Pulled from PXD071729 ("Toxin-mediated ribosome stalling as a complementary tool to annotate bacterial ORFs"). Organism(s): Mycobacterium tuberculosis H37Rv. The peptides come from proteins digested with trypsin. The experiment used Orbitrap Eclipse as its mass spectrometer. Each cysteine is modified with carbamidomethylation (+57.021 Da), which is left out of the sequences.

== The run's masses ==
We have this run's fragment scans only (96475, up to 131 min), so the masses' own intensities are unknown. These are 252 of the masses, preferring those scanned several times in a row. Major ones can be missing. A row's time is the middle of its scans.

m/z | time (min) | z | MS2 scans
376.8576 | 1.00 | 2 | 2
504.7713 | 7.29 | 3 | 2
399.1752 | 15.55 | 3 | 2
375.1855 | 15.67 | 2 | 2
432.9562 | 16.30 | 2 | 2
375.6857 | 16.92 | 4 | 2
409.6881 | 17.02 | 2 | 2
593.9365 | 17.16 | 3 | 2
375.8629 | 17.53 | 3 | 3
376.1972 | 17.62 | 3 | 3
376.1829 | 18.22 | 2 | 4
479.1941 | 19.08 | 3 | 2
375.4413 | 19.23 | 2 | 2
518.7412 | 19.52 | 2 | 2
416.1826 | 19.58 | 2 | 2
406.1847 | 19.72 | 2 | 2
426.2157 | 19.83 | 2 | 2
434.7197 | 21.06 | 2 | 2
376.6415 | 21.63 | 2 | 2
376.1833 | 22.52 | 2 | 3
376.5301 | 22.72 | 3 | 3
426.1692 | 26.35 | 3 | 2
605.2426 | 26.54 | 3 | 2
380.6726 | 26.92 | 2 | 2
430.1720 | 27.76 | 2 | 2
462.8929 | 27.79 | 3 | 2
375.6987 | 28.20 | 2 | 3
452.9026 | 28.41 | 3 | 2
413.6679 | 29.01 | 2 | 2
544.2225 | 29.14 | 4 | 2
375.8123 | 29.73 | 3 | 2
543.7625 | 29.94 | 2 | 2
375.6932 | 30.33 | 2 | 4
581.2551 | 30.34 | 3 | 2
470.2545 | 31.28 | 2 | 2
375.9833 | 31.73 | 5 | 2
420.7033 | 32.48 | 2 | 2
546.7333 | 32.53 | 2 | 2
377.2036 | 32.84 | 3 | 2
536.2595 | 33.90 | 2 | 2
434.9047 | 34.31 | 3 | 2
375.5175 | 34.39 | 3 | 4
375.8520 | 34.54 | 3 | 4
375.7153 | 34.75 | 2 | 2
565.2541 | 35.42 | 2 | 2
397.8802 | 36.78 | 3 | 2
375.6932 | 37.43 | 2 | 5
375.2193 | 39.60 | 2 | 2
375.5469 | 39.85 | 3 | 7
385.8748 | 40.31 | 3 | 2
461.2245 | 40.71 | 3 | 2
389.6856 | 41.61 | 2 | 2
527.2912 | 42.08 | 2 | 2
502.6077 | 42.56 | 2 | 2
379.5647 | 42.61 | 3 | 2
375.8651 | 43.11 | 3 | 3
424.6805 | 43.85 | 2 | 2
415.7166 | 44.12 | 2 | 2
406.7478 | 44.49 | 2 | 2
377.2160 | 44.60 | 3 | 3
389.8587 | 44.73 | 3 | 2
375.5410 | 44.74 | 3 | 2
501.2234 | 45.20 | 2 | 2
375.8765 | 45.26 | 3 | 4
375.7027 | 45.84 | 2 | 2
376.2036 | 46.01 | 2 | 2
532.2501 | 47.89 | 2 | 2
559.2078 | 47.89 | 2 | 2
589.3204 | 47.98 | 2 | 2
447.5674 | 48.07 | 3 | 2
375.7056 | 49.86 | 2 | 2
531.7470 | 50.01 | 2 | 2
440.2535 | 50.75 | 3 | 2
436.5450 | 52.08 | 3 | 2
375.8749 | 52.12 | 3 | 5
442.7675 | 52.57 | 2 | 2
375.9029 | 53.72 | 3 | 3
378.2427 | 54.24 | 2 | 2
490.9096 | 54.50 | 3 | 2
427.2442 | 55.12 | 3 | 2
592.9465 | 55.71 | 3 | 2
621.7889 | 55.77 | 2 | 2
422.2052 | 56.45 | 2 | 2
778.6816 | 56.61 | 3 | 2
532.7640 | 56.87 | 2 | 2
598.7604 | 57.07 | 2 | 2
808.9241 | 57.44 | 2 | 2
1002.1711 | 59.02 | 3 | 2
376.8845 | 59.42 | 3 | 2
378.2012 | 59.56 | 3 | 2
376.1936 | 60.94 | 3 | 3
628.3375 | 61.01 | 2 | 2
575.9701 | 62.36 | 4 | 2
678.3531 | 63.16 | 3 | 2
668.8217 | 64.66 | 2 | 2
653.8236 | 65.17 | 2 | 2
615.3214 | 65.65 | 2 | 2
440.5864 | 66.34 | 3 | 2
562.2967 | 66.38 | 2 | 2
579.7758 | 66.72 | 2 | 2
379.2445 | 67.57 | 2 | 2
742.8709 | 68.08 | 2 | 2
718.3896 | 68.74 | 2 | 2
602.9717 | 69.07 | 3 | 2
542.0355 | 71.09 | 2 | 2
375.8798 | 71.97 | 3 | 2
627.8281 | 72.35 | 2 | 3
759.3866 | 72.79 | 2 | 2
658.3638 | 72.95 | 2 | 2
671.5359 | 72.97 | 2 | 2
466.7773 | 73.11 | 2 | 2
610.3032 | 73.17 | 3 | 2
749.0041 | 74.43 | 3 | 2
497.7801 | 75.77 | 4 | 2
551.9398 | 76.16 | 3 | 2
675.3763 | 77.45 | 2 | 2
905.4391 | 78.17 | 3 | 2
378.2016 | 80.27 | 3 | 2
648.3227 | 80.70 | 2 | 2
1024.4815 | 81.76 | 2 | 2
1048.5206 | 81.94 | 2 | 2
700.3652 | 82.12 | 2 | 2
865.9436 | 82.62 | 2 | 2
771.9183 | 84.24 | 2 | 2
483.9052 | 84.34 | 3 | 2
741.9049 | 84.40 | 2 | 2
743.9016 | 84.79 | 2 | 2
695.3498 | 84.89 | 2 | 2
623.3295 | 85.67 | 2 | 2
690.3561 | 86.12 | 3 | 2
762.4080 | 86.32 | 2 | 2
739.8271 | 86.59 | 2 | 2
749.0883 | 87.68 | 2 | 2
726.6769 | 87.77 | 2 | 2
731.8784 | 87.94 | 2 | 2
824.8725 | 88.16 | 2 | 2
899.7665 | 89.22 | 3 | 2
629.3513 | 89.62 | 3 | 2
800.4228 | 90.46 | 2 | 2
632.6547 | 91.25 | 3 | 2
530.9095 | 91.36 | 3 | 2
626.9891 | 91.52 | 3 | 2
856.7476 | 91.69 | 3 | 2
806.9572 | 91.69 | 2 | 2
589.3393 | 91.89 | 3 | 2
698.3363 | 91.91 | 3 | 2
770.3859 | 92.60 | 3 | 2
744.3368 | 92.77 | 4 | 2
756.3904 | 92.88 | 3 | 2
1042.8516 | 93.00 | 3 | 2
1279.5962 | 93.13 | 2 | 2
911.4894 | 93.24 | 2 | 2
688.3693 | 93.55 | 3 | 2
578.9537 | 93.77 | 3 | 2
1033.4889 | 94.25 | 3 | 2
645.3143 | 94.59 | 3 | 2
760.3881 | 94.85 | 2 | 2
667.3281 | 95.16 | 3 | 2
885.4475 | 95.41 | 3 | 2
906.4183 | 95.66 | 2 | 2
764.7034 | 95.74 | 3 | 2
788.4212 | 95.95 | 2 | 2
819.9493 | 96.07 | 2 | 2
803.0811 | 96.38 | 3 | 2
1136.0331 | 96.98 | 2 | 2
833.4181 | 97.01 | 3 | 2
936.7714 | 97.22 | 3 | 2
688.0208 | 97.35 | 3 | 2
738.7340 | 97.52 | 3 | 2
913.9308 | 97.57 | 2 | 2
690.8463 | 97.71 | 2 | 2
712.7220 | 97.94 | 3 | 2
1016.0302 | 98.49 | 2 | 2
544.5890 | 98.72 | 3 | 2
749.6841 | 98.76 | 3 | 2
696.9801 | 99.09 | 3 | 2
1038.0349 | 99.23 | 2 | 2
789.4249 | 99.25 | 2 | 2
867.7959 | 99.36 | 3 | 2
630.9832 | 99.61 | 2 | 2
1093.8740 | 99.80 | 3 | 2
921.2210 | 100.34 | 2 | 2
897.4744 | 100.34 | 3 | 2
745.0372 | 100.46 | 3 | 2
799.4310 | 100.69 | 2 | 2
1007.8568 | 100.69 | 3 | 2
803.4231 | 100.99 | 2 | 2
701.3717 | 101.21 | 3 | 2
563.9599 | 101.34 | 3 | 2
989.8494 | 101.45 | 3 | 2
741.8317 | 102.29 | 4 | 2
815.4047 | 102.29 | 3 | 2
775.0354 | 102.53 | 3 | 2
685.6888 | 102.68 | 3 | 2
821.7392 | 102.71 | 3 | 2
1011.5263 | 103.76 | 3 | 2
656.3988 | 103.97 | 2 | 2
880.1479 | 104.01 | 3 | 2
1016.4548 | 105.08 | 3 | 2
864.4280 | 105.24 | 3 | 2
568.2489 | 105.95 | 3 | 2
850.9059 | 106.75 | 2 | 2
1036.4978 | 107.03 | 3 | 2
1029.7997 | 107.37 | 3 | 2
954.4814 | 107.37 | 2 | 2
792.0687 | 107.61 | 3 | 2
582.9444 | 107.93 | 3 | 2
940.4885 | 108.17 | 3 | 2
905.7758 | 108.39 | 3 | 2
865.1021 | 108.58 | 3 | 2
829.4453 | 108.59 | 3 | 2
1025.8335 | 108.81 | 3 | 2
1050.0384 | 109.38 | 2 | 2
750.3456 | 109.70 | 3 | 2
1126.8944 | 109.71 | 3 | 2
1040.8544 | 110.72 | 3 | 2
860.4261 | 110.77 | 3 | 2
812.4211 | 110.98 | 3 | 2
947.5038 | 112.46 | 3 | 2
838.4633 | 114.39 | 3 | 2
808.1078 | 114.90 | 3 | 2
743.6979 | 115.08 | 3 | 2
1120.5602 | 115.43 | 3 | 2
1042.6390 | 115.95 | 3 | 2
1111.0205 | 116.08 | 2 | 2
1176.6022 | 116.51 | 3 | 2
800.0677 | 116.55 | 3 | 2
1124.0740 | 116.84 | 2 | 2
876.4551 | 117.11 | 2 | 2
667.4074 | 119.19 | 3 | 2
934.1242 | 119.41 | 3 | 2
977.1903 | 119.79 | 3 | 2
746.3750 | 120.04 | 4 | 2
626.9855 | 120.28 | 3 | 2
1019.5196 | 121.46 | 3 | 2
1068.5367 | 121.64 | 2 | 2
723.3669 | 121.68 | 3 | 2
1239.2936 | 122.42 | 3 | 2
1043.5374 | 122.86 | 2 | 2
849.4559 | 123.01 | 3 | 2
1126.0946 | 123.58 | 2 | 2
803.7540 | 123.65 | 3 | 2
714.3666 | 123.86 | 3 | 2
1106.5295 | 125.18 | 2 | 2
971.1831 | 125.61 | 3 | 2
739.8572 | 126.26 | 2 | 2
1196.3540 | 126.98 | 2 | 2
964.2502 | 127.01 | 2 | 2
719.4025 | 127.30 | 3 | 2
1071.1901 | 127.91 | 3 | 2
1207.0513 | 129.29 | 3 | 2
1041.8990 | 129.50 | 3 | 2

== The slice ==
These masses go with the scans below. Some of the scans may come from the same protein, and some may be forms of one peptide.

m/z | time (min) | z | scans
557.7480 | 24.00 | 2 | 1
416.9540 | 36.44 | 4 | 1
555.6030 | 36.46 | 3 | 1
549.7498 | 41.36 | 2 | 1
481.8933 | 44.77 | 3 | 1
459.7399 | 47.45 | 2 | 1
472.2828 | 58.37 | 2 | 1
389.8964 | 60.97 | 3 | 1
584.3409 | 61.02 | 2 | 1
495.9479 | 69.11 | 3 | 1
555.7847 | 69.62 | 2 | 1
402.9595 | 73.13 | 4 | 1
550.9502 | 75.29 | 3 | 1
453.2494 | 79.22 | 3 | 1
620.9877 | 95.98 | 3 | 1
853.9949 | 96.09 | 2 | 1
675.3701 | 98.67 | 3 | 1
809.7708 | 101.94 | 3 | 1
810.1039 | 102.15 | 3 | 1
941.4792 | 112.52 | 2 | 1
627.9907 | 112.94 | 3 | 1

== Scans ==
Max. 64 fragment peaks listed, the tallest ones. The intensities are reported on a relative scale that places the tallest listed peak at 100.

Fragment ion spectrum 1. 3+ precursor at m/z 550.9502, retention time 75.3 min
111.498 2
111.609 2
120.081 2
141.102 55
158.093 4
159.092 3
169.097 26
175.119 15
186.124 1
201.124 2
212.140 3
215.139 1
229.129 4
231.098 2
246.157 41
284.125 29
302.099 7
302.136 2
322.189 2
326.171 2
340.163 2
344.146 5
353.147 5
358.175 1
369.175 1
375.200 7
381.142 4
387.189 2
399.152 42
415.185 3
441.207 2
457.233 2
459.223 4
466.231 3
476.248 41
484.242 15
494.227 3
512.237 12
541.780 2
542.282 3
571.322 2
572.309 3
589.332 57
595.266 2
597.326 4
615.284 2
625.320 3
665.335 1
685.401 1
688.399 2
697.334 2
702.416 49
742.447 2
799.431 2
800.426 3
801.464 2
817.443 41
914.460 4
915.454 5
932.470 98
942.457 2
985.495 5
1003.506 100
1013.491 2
Peak labels:
- 742.447: y8
- 572.309: y11^2
- 595.266: b6
- 159.092: immonium W
ID: HGQANSWQSLAGIGPK
Assignment confidence: about even, 60%
From: Polymerase/histidinol phosphatase N-terminal domain-containing protein (Rv3856c, P96221), if the peptide is right

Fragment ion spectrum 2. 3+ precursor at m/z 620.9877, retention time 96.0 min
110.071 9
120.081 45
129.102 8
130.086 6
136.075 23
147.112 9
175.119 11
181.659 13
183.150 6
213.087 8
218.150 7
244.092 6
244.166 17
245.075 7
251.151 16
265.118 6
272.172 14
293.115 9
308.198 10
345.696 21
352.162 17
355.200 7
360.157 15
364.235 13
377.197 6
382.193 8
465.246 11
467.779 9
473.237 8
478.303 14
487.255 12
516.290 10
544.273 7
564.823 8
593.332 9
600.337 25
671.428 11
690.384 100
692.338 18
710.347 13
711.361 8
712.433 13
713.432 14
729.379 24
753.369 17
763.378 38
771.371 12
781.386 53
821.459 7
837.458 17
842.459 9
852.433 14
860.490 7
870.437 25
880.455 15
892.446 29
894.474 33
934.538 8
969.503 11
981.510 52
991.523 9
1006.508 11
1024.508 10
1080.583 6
Peak labels:
- 147.112: y1
- 218.150: y2
- 478.303: y4
- 593.332: y5
- 690.384: y6
- 345.696: y6^2
- 837.458: y7
- 894.474: y8
- 981.510: y9
- 1080.583: y10
- 352.162: b3
- 465.246: b4
- 710.347: b7
- 781.386: b8
- 880.455: b9
- 1024.508: b11
- 692.338: b14^2
- 129.102: y1-18
- 130.086: y1-17
- 763.378: b8-18
- 382.193: b8-18^2
- 1006.508: b11-18
- 213.087: internal PD
- 251.151: internal HI
- 360.157: internal FPD
- 473.237: internal PDFL
- 110.071: immonium H
- 120.081: immonium F
ID: VDHIGSTAVSGFPDFLAK
Assignment confidence: almost certain, 99%
From: Dephospho-CoA kinase (coaE, P9WPA3)

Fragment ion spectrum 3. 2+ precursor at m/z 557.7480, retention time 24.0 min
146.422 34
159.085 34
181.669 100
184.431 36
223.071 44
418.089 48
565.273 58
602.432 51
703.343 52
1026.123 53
Peak labels:
- 565.273: y5
ID: LSM[+15.9949]DSAAM[+15.9949]TR
Assignment confidence: about even, 60%
From: Polymerase/histidinol phosphatase N-terminal domain-containing protein (Rv3856c, P96221), if the peptide is right

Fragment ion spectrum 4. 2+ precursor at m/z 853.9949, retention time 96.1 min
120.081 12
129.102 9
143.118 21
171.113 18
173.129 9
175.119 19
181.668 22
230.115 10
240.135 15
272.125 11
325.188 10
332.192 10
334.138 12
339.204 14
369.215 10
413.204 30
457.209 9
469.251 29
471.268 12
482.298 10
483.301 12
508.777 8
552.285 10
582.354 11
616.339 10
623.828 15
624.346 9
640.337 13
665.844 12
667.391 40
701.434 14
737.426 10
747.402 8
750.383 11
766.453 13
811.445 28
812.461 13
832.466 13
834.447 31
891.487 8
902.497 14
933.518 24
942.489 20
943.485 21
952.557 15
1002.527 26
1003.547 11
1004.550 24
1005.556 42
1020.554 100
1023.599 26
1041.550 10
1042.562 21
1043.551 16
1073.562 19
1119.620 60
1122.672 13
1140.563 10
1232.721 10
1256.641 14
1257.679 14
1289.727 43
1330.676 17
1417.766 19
Peak labels:
- 175.119: y1
- 471.268: y4
- 667.391: y6
- 766.453: y7
- 952.557: y9
- 1023.599: y10
- 1122.672: y11
- 325.188: b4-18
- 737.426: b8-18
- 129.102: a2
ID: GVSVELVAVSVPVPAQR
Assignment confidence: highly likely, 90%
From: HTH-type transcriptional regulator Rv1719 (Rv1719, P71977)
Another precursor seems to contribute: GIPVATHASGIPTVDVVMTQLHAGGK, charge 3, m/z 852.79; its peaks: b2 171.113, y4 332.192, y5 469.251, y8 811.445, b9 834.447, y9 942.489, b11 1004.550, y10 1041.550

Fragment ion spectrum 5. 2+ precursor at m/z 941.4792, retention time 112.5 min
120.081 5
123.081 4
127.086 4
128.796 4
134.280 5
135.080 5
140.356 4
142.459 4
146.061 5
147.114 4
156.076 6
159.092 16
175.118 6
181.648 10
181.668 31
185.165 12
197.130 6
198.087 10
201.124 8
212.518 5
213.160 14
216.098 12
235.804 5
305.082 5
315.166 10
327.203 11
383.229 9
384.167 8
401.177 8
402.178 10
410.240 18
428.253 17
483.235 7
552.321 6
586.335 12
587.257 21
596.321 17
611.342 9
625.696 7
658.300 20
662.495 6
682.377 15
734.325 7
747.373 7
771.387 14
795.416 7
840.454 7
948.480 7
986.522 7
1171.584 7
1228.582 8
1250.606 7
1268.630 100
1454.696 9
Peak labels:
- 156.076: y1
- 401.177: y4
- 587.257: y5
- 658.300: y6
- 771.387: y7
- 1171.584: y11
- 1268.630: y12
- 1454.696: y13
- 213.160: b2
- 327.203: b3
- 428.253: b4
- 1250.606: y12-18
- 410.240: b4-18
- 596.321: b5-18
- 185.165: a2
- 198.087: internal NT-18
- 216.098: internal NT
- 315.166: internal VNT
- 384.167: internal NTW-18
- 402.178: internal NTW
- 611.342: internal PADTLL
- 159.092: immonium W
ID: IVNTWPADTLLAWTGSH
Assignment confidence: almost certain, 99%
From: Polymerase/histidinol phosphatase N-terminal domain-containing protein (Rv3856c, P96221)

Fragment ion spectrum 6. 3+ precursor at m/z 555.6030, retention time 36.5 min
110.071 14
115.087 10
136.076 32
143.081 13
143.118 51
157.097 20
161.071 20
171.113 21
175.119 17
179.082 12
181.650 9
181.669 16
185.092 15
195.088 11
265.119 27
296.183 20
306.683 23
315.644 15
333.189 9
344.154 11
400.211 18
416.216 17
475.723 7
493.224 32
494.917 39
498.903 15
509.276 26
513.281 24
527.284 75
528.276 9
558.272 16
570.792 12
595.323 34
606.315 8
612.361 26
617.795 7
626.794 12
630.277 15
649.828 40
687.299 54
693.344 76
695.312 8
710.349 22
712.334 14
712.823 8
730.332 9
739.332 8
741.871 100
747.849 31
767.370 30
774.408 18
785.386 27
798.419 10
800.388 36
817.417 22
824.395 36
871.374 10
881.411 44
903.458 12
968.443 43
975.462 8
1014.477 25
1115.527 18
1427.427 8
Peak labels:
- 175.119: y1
- 333.189: y3
- 493.224: y4
- 630.277: y5
- 315.644: y5^2
- 687.299: y6
- 344.154: y6^2
- 800.388: y7
- 1014.477: y9
- 1115.527: y10
- 558.272: y10^2
- 626.794: y11^2
- 712.334: y13^2
- 747.849: y14^2
- 498.903: y14^3
- 171.113: b2
- 617.795: y11-18^2
- 739.332: y14-17^2
- 143.118: a2
- 110.071: immonium H
ID: AVANGHTDVLGHCTGR
Assignment confidence: almost certain, 99%
From: Polymerase/histidinol phosphatase N-terminal domain-containing protein (Rv3856c, P96221)

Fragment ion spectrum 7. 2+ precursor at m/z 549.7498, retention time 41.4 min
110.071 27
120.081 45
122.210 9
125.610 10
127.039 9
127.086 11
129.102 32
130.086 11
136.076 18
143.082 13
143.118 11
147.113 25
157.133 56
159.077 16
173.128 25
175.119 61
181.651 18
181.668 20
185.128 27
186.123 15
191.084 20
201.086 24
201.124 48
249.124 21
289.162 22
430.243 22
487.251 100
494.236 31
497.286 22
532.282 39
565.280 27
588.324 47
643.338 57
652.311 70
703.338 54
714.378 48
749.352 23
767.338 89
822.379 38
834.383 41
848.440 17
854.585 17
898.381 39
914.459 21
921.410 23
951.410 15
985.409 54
Peak labels:
- 175.119: y1
- 494.236: y4
- 565.280: y5
- 652.311: y6
- 767.338: y7
- 898.381: y8
- 985.409: y9
- 201.124: b2
- 430.243: y4-64
- 703.338: y7-64
- 834.383: y8-64
- 921.410: y9-64
- 173.128: a2
ID: LSMDSAAM[+15.9949]TR
Assignment confidence: almost certain, 99%
From: Polymerase/histidinol phosphatase N-terminal domain-containing protein (Rv3856c, P96221)
Another precursor seems to contribute: ALAEAGVPNEK, charge 2, m/z 549.79; its peaks: y1 147.113, b2 185.128, y4 487.251, y6 643.338, y7 714.378, y9 914.459

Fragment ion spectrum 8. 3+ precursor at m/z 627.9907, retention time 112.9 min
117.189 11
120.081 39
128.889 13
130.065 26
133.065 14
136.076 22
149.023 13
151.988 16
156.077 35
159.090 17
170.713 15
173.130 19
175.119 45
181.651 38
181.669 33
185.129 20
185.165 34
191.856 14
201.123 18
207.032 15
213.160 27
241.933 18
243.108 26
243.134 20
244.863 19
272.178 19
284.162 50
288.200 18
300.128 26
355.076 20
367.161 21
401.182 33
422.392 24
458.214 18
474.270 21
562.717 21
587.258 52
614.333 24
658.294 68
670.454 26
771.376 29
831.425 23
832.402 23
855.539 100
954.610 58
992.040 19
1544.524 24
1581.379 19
The same neutral mass as scan 5, in a different charge state and at about the same time. Recurring here: that scan's b2, y1, y4, y5, y6 and y7.
Peak labels:
- 156.077: y1
- 243.108: y2
- 300.128: y3
- 401.182: y4
- 587.258: y5
- 658.294: y6
- 771.376: y7
- 213.160: b2
- 614.333: b5
- 185.165: a2
- 159.090: immonium W
ID: IVNTWPADTLLAWTGSH
Assignment confidence: almost certain, 99%
From: Polymerase/histidinol phosphatase N-terminal domain-containing protein (Rv3856c, P96221)

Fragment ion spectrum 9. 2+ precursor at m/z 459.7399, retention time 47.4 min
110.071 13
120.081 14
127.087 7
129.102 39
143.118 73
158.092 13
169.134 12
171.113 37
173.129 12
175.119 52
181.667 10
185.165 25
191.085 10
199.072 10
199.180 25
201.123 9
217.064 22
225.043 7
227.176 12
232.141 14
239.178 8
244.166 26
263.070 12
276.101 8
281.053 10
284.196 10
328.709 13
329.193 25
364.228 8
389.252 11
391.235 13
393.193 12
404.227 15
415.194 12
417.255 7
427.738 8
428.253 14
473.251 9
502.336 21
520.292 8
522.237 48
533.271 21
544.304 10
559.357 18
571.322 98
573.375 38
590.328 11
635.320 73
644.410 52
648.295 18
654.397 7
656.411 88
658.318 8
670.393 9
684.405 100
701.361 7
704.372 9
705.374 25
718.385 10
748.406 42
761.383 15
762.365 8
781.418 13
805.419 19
Peak labels:
- 175.119: y1
- 559.357: y5
- 656.411: y6
- 328.709: y6^2
- 263.070: b2
- 158.092: y1-17
- 199.072: b2-64
- 427.738: parent-64^2
ID: M[+15.9949]DPVTALR
Assignment confidence: highly likely, 90%
From: Polymerase/histidinol phosphatase N-terminal domain-containing protein (Rv3856c, P96221)
Another precursor seems to contribute: AVILEAM[+15.9949]R, charge 2, m/z 459.76; its peaks: b2 171.113, b3 284.196, y3 393.193, y4 522.237, y5 635.320, y6 748.406

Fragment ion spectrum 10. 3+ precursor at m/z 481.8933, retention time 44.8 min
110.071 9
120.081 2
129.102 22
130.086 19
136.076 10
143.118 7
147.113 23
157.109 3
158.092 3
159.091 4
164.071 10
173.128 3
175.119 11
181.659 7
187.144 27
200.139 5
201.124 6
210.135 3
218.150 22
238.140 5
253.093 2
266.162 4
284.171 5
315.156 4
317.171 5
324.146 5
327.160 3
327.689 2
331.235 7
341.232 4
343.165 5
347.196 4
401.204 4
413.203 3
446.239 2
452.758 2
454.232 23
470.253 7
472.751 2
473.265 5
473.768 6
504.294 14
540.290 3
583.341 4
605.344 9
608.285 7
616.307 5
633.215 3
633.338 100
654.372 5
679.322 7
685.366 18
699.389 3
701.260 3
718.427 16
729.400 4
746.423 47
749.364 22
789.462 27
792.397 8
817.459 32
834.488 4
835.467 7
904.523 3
Peak labels:
- 147.113: y1
- 284.171: y2
- 470.253: y3
- 583.341: y4
- 654.372: y5
- 327.689: y5^2
- 129.102: y1-18
- 130.086: y1-17
- 266.162: y2-18
- 701.260: b6-18
- 110.071: immonium H
- 136.076: immonium Y
- 159.091: immonium W
ID: YDHTDSAALWHK
Assignment confidence: highly likely, 90%
From: Dephospho-CoA kinase (coaE, P9WPA3)
Another precursor seems to contribute: RLAYEIAK, charge 2, m/z 482.29; its peaks: y2 218.150, y3 331.235, b3 341.232, b4 504.294, b5 633.338, b6 746.423, b7 817.459

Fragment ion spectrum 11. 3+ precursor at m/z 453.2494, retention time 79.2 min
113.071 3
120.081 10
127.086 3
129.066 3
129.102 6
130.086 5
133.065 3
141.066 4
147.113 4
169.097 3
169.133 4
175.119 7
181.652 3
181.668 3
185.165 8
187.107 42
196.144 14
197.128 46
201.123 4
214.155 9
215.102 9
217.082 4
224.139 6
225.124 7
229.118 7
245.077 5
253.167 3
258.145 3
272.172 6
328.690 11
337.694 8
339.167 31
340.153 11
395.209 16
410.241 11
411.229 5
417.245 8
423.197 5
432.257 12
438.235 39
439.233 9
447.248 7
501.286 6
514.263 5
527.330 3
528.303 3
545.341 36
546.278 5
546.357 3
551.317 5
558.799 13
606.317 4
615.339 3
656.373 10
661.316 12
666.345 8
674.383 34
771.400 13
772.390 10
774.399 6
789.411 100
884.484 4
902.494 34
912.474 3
Peak labels:
- 147.113: y1
- 432.257: y3
- 545.341: y4
- 674.383: y5
- 337.694: y5^2
- 789.411: y6
- 395.209: y6^2
- 902.494: y7
- 501.286: y8^2
- 558.799: y9^2
- 615.339: y10^2
- 606.317: b10^2
- 129.102: y1-18
- 130.086: y1-17
- 258.145: y2-18
- 527.330: y4-18
- 656.373: y5-18
- 328.690: y5-18^2
- 771.400: y6-18
- 772.390: y6-17
- 884.484: y7-18
- 224.139: b2-18
- 225.124: b2-17
- 339.167: b3-18
- 340.153: b3-17
- 438.235: b4-18
- 551.317: b5-18
- 666.345: b6-18
- 214.155: a2
- 447.248: parent-18^3
- 187.107: internal DV-28
- 201.123: internal LD-28
- 215.102: internal DV
- 217.082: internal DE-28
- 229.118: internal LD
- 245.077: internal DE
- 514.263: internal DELR
ID: QLDVIDELREK
Assignment confidence: almost certain, 99%
From: Polymerase/histidinol phosphatase N-terminal domain-containing protein (Rv3856c, P96221)

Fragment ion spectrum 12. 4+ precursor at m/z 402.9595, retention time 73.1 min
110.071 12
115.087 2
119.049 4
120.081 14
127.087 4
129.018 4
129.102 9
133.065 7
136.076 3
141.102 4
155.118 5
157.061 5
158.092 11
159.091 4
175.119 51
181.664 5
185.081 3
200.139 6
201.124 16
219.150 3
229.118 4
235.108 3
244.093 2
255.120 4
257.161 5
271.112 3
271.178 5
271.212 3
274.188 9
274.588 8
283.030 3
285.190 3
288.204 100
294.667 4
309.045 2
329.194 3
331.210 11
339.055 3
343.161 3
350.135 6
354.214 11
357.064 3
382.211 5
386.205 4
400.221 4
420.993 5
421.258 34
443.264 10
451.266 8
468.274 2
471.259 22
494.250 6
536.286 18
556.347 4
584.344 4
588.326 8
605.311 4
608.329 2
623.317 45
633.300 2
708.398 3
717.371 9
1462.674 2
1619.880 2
Peak labels:
- 175.119: y1
- 288.204: y2
- 451.266: y3
- 588.326: y4
- 294.667: y4^2
- 717.371: y5
- 158.092: y1-17
- 271.178: y2-17
- 127.087: a2
- 110.071: immonium H
- 136.076: immonium Y
ID: GPASHIDTIEHYLR
Assignment confidence: highly likely, 90%
From: Dimethylallyltranstransferase (grcC2, O05572)
Another precursor seems to contribute: KVGDALSDFVR, charge 3, m/z 402.89; its peaks: y2 274.188, b4 400.221, y3 421.258, b5 471.259, y4 536.286, b6 584.344, y5 623.317

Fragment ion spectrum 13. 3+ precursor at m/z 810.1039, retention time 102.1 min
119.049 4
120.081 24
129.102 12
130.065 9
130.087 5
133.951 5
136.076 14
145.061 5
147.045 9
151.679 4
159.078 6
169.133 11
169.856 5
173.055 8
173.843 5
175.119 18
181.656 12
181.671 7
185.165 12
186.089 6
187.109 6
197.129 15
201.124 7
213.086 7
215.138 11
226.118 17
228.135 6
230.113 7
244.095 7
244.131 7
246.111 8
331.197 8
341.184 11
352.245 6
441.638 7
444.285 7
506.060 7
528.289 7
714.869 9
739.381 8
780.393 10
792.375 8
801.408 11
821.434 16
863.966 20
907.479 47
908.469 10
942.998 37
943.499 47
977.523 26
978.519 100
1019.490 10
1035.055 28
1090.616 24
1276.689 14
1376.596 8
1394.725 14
Peak labels:
- 175.119: y1
- 714.869: y14^2
- 863.966: y17^2
- 907.479: y18^2
- 942.998: y19^2
- 978.519: y20^2
- 1035.055: y21^2
- 159.078: b2
- 246.111: b3
- 341.184: b4-18
- 230.113: internal AAS
- 943.499: y19^2 isotope
ID: TGSLIAASGQLGAALSGAAEEQIRR picked at isotope +1
Assignment confidence: highly likely, 90%
From: Dimethylallyltranstransferase (grcC2, O05572)

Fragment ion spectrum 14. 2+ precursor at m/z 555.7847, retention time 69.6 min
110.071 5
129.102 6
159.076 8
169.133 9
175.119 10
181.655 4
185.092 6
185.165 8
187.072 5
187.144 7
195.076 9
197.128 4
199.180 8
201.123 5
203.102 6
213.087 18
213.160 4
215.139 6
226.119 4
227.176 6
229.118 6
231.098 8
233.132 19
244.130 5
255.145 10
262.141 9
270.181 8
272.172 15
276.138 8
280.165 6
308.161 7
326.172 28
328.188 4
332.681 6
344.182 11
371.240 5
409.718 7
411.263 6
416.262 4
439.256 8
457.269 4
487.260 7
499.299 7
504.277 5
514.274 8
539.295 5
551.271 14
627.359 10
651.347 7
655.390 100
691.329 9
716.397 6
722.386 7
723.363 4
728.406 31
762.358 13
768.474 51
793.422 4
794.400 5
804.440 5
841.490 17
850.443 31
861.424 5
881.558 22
Peak labels:
- 175.119: y1
- 504.277: y4
- 651.347: y5
- 326.172: y5^2
- 722.386: y6
- 793.422: y7
- 850.443: y8
- 197.128: b2-64
- 233.132: a2
ID: M[+15.9949]IGAAFEISR
Assignment confidence: almost certain, 99%
From: Dimethylallyltranstransferase (grcC2, O05572)
Another precursor seems to contribute: ETLLVGQVPR, charge 2, m/z 556.33; its peaks: b2 231.098, y2 272.172, b3 344.182, y3 371.240, b4 457.269, y4 499.299, y6 655.390, y7 768.474, y8 881.558

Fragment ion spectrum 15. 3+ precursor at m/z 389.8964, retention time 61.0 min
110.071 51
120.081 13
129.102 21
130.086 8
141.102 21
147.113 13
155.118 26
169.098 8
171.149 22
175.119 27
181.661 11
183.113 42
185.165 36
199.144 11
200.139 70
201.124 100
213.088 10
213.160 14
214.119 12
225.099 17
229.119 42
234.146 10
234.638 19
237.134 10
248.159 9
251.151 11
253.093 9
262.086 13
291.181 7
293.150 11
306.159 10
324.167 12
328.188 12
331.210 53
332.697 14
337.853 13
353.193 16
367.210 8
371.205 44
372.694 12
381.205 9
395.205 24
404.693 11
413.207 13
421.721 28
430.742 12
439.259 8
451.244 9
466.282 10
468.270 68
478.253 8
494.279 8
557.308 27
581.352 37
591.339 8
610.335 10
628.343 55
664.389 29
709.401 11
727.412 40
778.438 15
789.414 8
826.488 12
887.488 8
Peak labels:
- 147.113: y1
- 234.146: y2
- 371.205: y3
- 557.308: y5
- 628.343: y6
- 727.412: y7
- 826.488: y8
- 229.119: b2
- 129.102: y1-18
- 130.086: y1-17
- 353.193: y3-18
- 610.335: y6-18
- 306.159: y6-17^2
- 709.401: y7-18
- 201.124: a2
- 324.167: internal SVH
- 328.188: internal DIV
- 395.205: internal ASVH
- 110.071: immonium H
ID: LDIVVASVHSK
Assignment confidence: almost certain, 99%
From: Polymerase/histidinol phosphatase N-terminal domain-containing protein (Rv3856c, P96221)

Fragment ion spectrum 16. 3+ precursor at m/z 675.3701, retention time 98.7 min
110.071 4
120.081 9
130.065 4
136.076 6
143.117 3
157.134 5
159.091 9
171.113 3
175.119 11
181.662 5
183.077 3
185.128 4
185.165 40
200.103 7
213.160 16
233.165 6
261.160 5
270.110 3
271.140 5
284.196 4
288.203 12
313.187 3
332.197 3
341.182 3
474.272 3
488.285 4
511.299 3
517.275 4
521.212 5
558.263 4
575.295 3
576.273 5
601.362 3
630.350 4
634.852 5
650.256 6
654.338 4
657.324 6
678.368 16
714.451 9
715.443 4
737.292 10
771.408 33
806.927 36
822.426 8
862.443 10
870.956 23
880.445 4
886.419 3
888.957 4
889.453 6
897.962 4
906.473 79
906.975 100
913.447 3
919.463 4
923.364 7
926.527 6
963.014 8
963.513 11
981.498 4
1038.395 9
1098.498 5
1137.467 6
Peak labels:
- 175.119: y1
- 288.203: y2
- 488.285: y4
- 601.362: y5
- 714.451: y6
- 926.527: y8
- 634.852: y11^2
- 678.368: y12^2
- 771.408: y13^2
- 806.927: y14^2
- 870.956: y15^2
- 906.473: y16^2
- 963.014: y17^2
- 213.160: b2
- 284.196: b3
- 862.443: y15-17^2
- 897.962: y16-17^2
- 185.165: a2
- 157.134: internal IA-28
- 185.128: internal IA
- 200.103: internal AQ
- 271.140: internal AQA
- 313.187: internal IAQ
- 159.091: immonium W
- 906.975: y16^2 isotope
- 963.513: y17^2 isotope
ID: VIAQAWSGREPDLLAELR
Assignment confidence: almost certain, 99%
From: Polymerase/histidinol phosphatase N-terminal domain-containing protein (Rv3856c, P96221)

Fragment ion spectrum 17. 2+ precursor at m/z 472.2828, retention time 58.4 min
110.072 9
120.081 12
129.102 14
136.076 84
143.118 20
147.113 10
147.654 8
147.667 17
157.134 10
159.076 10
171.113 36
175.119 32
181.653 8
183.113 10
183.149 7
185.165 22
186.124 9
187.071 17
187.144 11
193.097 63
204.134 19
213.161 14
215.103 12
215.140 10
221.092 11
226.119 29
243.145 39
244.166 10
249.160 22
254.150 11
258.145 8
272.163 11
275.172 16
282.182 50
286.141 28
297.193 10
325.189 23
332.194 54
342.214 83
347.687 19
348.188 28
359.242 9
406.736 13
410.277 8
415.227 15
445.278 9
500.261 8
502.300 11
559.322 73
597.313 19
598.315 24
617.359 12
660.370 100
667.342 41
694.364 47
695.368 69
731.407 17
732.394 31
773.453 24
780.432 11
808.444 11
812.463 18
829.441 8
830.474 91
Peak labels:
- 147.113: y1
- 204.134: y2
- 275.172: y3
- 332.194: y4
- 445.278: y5
- 502.300: y6
- 559.322: y7
- 660.370: y8
- 773.453: y9
- 830.474: y10
- 171.113: b2
- 129.102: y1-18
- 186.124: y2-18
- 258.145: y3-17
- 812.463: y10-18
- 406.736: y10-18^2
- 143.118: a2
- 254.150: internal GLT-18
- 272.163: internal GLT
ID: IGLTGGIGAGK
Assignment confidence: almost certain, 99%
From: Dephospho-CoA kinase (coaE, P9WPA3)

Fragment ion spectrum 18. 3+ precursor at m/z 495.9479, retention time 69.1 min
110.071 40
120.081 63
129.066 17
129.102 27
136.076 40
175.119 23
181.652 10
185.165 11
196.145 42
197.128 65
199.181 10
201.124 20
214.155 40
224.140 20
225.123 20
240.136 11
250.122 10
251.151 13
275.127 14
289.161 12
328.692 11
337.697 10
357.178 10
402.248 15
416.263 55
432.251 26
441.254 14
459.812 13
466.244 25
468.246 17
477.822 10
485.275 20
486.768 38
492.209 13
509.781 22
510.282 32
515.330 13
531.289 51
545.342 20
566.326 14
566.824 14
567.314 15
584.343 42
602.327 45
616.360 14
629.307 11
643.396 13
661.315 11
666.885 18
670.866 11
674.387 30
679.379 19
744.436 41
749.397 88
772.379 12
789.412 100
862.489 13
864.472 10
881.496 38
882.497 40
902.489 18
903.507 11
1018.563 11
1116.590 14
Against scan 11, the neutral mass is about 128.10 Da heavier. Recurring here: that scan's y4, y5, y5^2, y6 and y7. Moved by the same mass, divided by the ion's charge: that scan's y10^2 to 679.379 (y11^2 here).
Peak labels:
- 545.342: y4
- 674.387: y5
- 337.697: y5^2
- 789.412: y6
- 902.489: y7
- 1116.590: y9
- 679.379: y11^2
- 485.275: b4
- 584.343: b5
- 129.102: y1-18
- 328.692: y5-18^2
- 772.379: y6-17
- 670.866: y11-17^2
- 240.136: b2-17
- 120.081: b2-18^2
- 468.246: b4-17
- 566.326: b5-18
- 567.314: b5-17
- 357.178: internal QLD
ID: KQLDVIDELREK
Assignment confidence: almost certain, 99%
From: Polymerase/histidinol phosphatase N-terminal domain-containing protein (Rv3856c, P96221)
Another precursor seems to contribute: QLGANYTVLHHTQLLNR, charge 4, m/z 495.27; its peaks: y1 175.119, y2 289.161, y3 402.248, y4 515.330, y6 744.436, y7 881.496, y8 1018.563

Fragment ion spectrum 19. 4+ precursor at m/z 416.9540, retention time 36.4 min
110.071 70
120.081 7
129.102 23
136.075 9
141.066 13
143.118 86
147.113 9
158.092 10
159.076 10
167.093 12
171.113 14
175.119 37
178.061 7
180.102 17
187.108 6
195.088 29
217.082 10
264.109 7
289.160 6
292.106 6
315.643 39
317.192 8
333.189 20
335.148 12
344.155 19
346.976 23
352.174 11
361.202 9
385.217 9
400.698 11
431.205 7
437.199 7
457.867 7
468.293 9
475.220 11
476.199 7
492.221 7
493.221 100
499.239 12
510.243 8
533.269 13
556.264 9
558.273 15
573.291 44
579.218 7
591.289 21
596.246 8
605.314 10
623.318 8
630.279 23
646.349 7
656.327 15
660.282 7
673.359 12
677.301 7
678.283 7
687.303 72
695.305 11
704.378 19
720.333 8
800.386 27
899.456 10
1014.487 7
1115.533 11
The same neutral mass as scan 6, at another charge and at about the same time. Recurring here: scan 6's y5, y5^2, y6, y6^2, y7, y9, y10 and y10^2.
Peak labels:
- 175.119: y1
- 333.189: y3
- 493.221: y4
- 630.279: y5
- 315.643: y5^2
- 687.303: y6
- 344.155: y6^2
- 800.386: y7
- 400.698: y7^2
- 899.456: y8
- 1014.487: y9
- 1115.533: y10
- 558.273: y10^2
- 475.220: y13^3
- 171.113: b2
- 158.092: y1-17
- 476.199: y4-17
- 335.148: y6-18^2
- 143.118: a2
- 141.066: internal TG-18
- 159.076: internal TG
- 167.093: internal GH-28
- 195.088: internal GH
- 217.082: internal TD
- 110.071: immonium H
ID: AVANGHTDVLGHCTGR
Assignment confidence: almost certain, 99%
From: Polymerase/histidinol phosphatase N-terminal domain-containing protein (Rv3856c, P96221)

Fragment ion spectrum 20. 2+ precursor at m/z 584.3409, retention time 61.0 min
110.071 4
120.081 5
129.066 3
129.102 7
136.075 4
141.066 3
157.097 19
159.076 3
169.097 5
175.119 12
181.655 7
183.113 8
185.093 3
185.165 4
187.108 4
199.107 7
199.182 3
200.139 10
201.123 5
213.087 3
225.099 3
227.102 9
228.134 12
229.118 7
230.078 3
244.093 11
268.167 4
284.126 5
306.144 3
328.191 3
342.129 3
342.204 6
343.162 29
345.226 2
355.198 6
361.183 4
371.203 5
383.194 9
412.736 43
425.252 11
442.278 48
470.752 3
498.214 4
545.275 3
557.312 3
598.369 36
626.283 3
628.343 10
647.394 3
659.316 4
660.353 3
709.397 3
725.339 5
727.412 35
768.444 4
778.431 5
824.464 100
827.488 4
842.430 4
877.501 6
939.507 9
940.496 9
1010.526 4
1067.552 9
Same neutral mass as scan 15, in a different charge state and at about the same time. Recurring here: that scan's b2, y3, y5, y6 and y7.
Peak labels:
- 371.203: y3
- 557.312: y5
- 628.343: y6
- 727.412: y7
- 229.118: b2
- 342.204: b3
- 129.102: y1-18
- 709.397: y7-18
- 201.123: a2
- 110.071: immonium H
ID: LDIVVASVHSK
Assignment confidence: highly likely, 90%
From: Polymerase/histidinol phosphatase N-terminal domain-containing protein (Rv3856c, P96221)
Another precursor seems to contribute: VGADPEGVPGLR, charge 2, m/z 583.81; its peaks: b2 157.097, y1 175.119, b3 228.134, b4 343.162, y3 345.226, y4 442.278, y6 598.369, b7 626.283, y8 824.464, y10 1010.526, y11 1067.552

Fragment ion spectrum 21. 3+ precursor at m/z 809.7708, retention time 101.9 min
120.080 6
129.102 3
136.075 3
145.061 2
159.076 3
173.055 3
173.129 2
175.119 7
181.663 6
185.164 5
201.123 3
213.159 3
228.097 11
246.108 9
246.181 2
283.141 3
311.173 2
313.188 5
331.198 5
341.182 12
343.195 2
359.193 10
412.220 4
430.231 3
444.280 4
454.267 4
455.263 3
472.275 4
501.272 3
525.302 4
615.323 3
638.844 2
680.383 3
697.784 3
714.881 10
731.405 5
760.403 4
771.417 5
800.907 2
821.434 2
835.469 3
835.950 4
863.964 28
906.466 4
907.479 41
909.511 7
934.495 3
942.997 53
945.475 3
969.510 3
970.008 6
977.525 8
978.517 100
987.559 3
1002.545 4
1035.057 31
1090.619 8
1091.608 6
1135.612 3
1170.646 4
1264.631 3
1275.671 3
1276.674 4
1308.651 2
Peak labels:
- 175.119: y1
- 714.881: y14^2
- 771.417: y15^2
- 863.964: y17^2
- 907.479: y18^2
- 942.997: y19^2
- 978.517: y20^2
- 1035.057: y21^2
- 1091.608: y22^2
- 159.076: b2
- 246.108: b3
- 359.193: b4
- 472.275: b5
- 969.510: y20-18^2
- 970.008: y20-17^2
- 228.097: b3-18
- 341.182: b4-18
- 454.267: b5-18
- 525.302: b6-18
- 331.198: a4
- 444.280: a5
- 145.061: internal GS
- 173.129: internal SL-28
- 201.123: internal SL
- 313.188: internal LGAA
- 343.195: internal IAAS
ID: TGSLIAASGQLGAALSGAAEEQIRR
Assignment confidence: almost certain, 99%
From: Dimethylallyltranstransferase (grcC2, O05572)

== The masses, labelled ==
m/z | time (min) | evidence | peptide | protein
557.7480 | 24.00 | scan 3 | LSM[+15.9949]DSAAM[+15.9949]TR (uncertain) | Polymerase/histidinol phosphatase N-terminal domain-containing protein (P96221), if the peptide is right
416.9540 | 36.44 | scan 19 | AVANGHTDVLGHCTGR | Polymerase/histidinol phosphatase N-terminal domain-containing protein (P96221)
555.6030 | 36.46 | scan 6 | AVANGHTDVLGHCTGR | Polymerase/histidinol phosphatase N-terminal domain-containing protein (P96221)
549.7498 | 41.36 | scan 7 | LSMDSAAM[+15.9949]TR | Polymerase/histidinol phosphatase N-terminal domain-containing protein (P96221)
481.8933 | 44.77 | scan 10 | YDHTDSAALWHK | coaE
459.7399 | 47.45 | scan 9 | M[+15.9949]DPVTALR | Polymerase/histidinol phosphatase N-terminal domain-containing protein (P96221)
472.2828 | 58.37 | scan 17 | IGLTGGIGAGK | coaE
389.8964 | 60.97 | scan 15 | LDIVVASVHSK | Polymerase/histidinol phosphatase N-terminal domain-containing protein (P96221)
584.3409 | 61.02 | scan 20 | LDIVVASVHSK | Polymerase/histidinol phosphatase N-terminal domain-containing protein (P96221)
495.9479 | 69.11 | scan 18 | KQLDVIDELREK | Polymerase/histidinol phosphatase N-terminal domain-containing protein (P96221)
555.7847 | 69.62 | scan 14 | M[+15.9949]IGAAFEISR | grcC2
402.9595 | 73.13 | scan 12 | GPASHIDTIEHYLR | grcC2
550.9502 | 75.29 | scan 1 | HGQANSWQSLAGIGPK (uncertain) | Polymerase/histidinol phosphatase N-terminal domain-containing protein (P96221), if the peptide is right
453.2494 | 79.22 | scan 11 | QLDVIDELREK | Polymerase/histidinol phosphatase N-terminal domain-containing protein (P96221)
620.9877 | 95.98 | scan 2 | VDHIGSTAVSGFPDFLAK | coaE
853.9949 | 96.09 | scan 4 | GVSVELVAVSVPVPAQR | Rv1719
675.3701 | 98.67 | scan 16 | VIAQAWSGREPDLLAELR | Polymerase/histidinol phosphatase N-terminal domain-containing protein (P96221)
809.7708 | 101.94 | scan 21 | TGSLIAASGQLGAALSGAAEEQIRR | grcC2
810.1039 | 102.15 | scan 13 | TGSLIAASGQLGAALSGAAEEQIRR picked at isotope +1 | grcC2
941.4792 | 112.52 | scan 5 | IVNTWPADTLLAWTGSH | Polymerase/histidinol phosphatase N-terminal domain-containing protein (P96221)
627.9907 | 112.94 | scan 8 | IVNTWPADTLLAWTGSH | Polymerase/histidinol phosphatase N-terminal domain-containing protein (P96221)

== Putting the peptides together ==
- Scans 2, 10 and 17: 3 peptides of Dephospho-CoA kinase (coaE, P9WPA3). These scans cover residues 4-14, 242-259 and 308-319 of its 407 residues.
- Scans 5, 6, 7, 8, 9, 11, 15, 16, 18, 19 and 20: 8 peptides of Polymerase/histidinol phosphatase N-terminal domain-containing protein (Rv3856c, P96221). These scans cover residues 1-8, 64-81, 150-161, 191-211, 216-231 and 319-335 of its 335 residues. Scans 1 and 3 may belong here too.
- Scans 12, 13, 14 and 21: 3 peptides of Dimethylallyltranstransferase (grcC2, O05572). These scans cover residues 158-171, 177-201 and 208-217 of its 325 residues.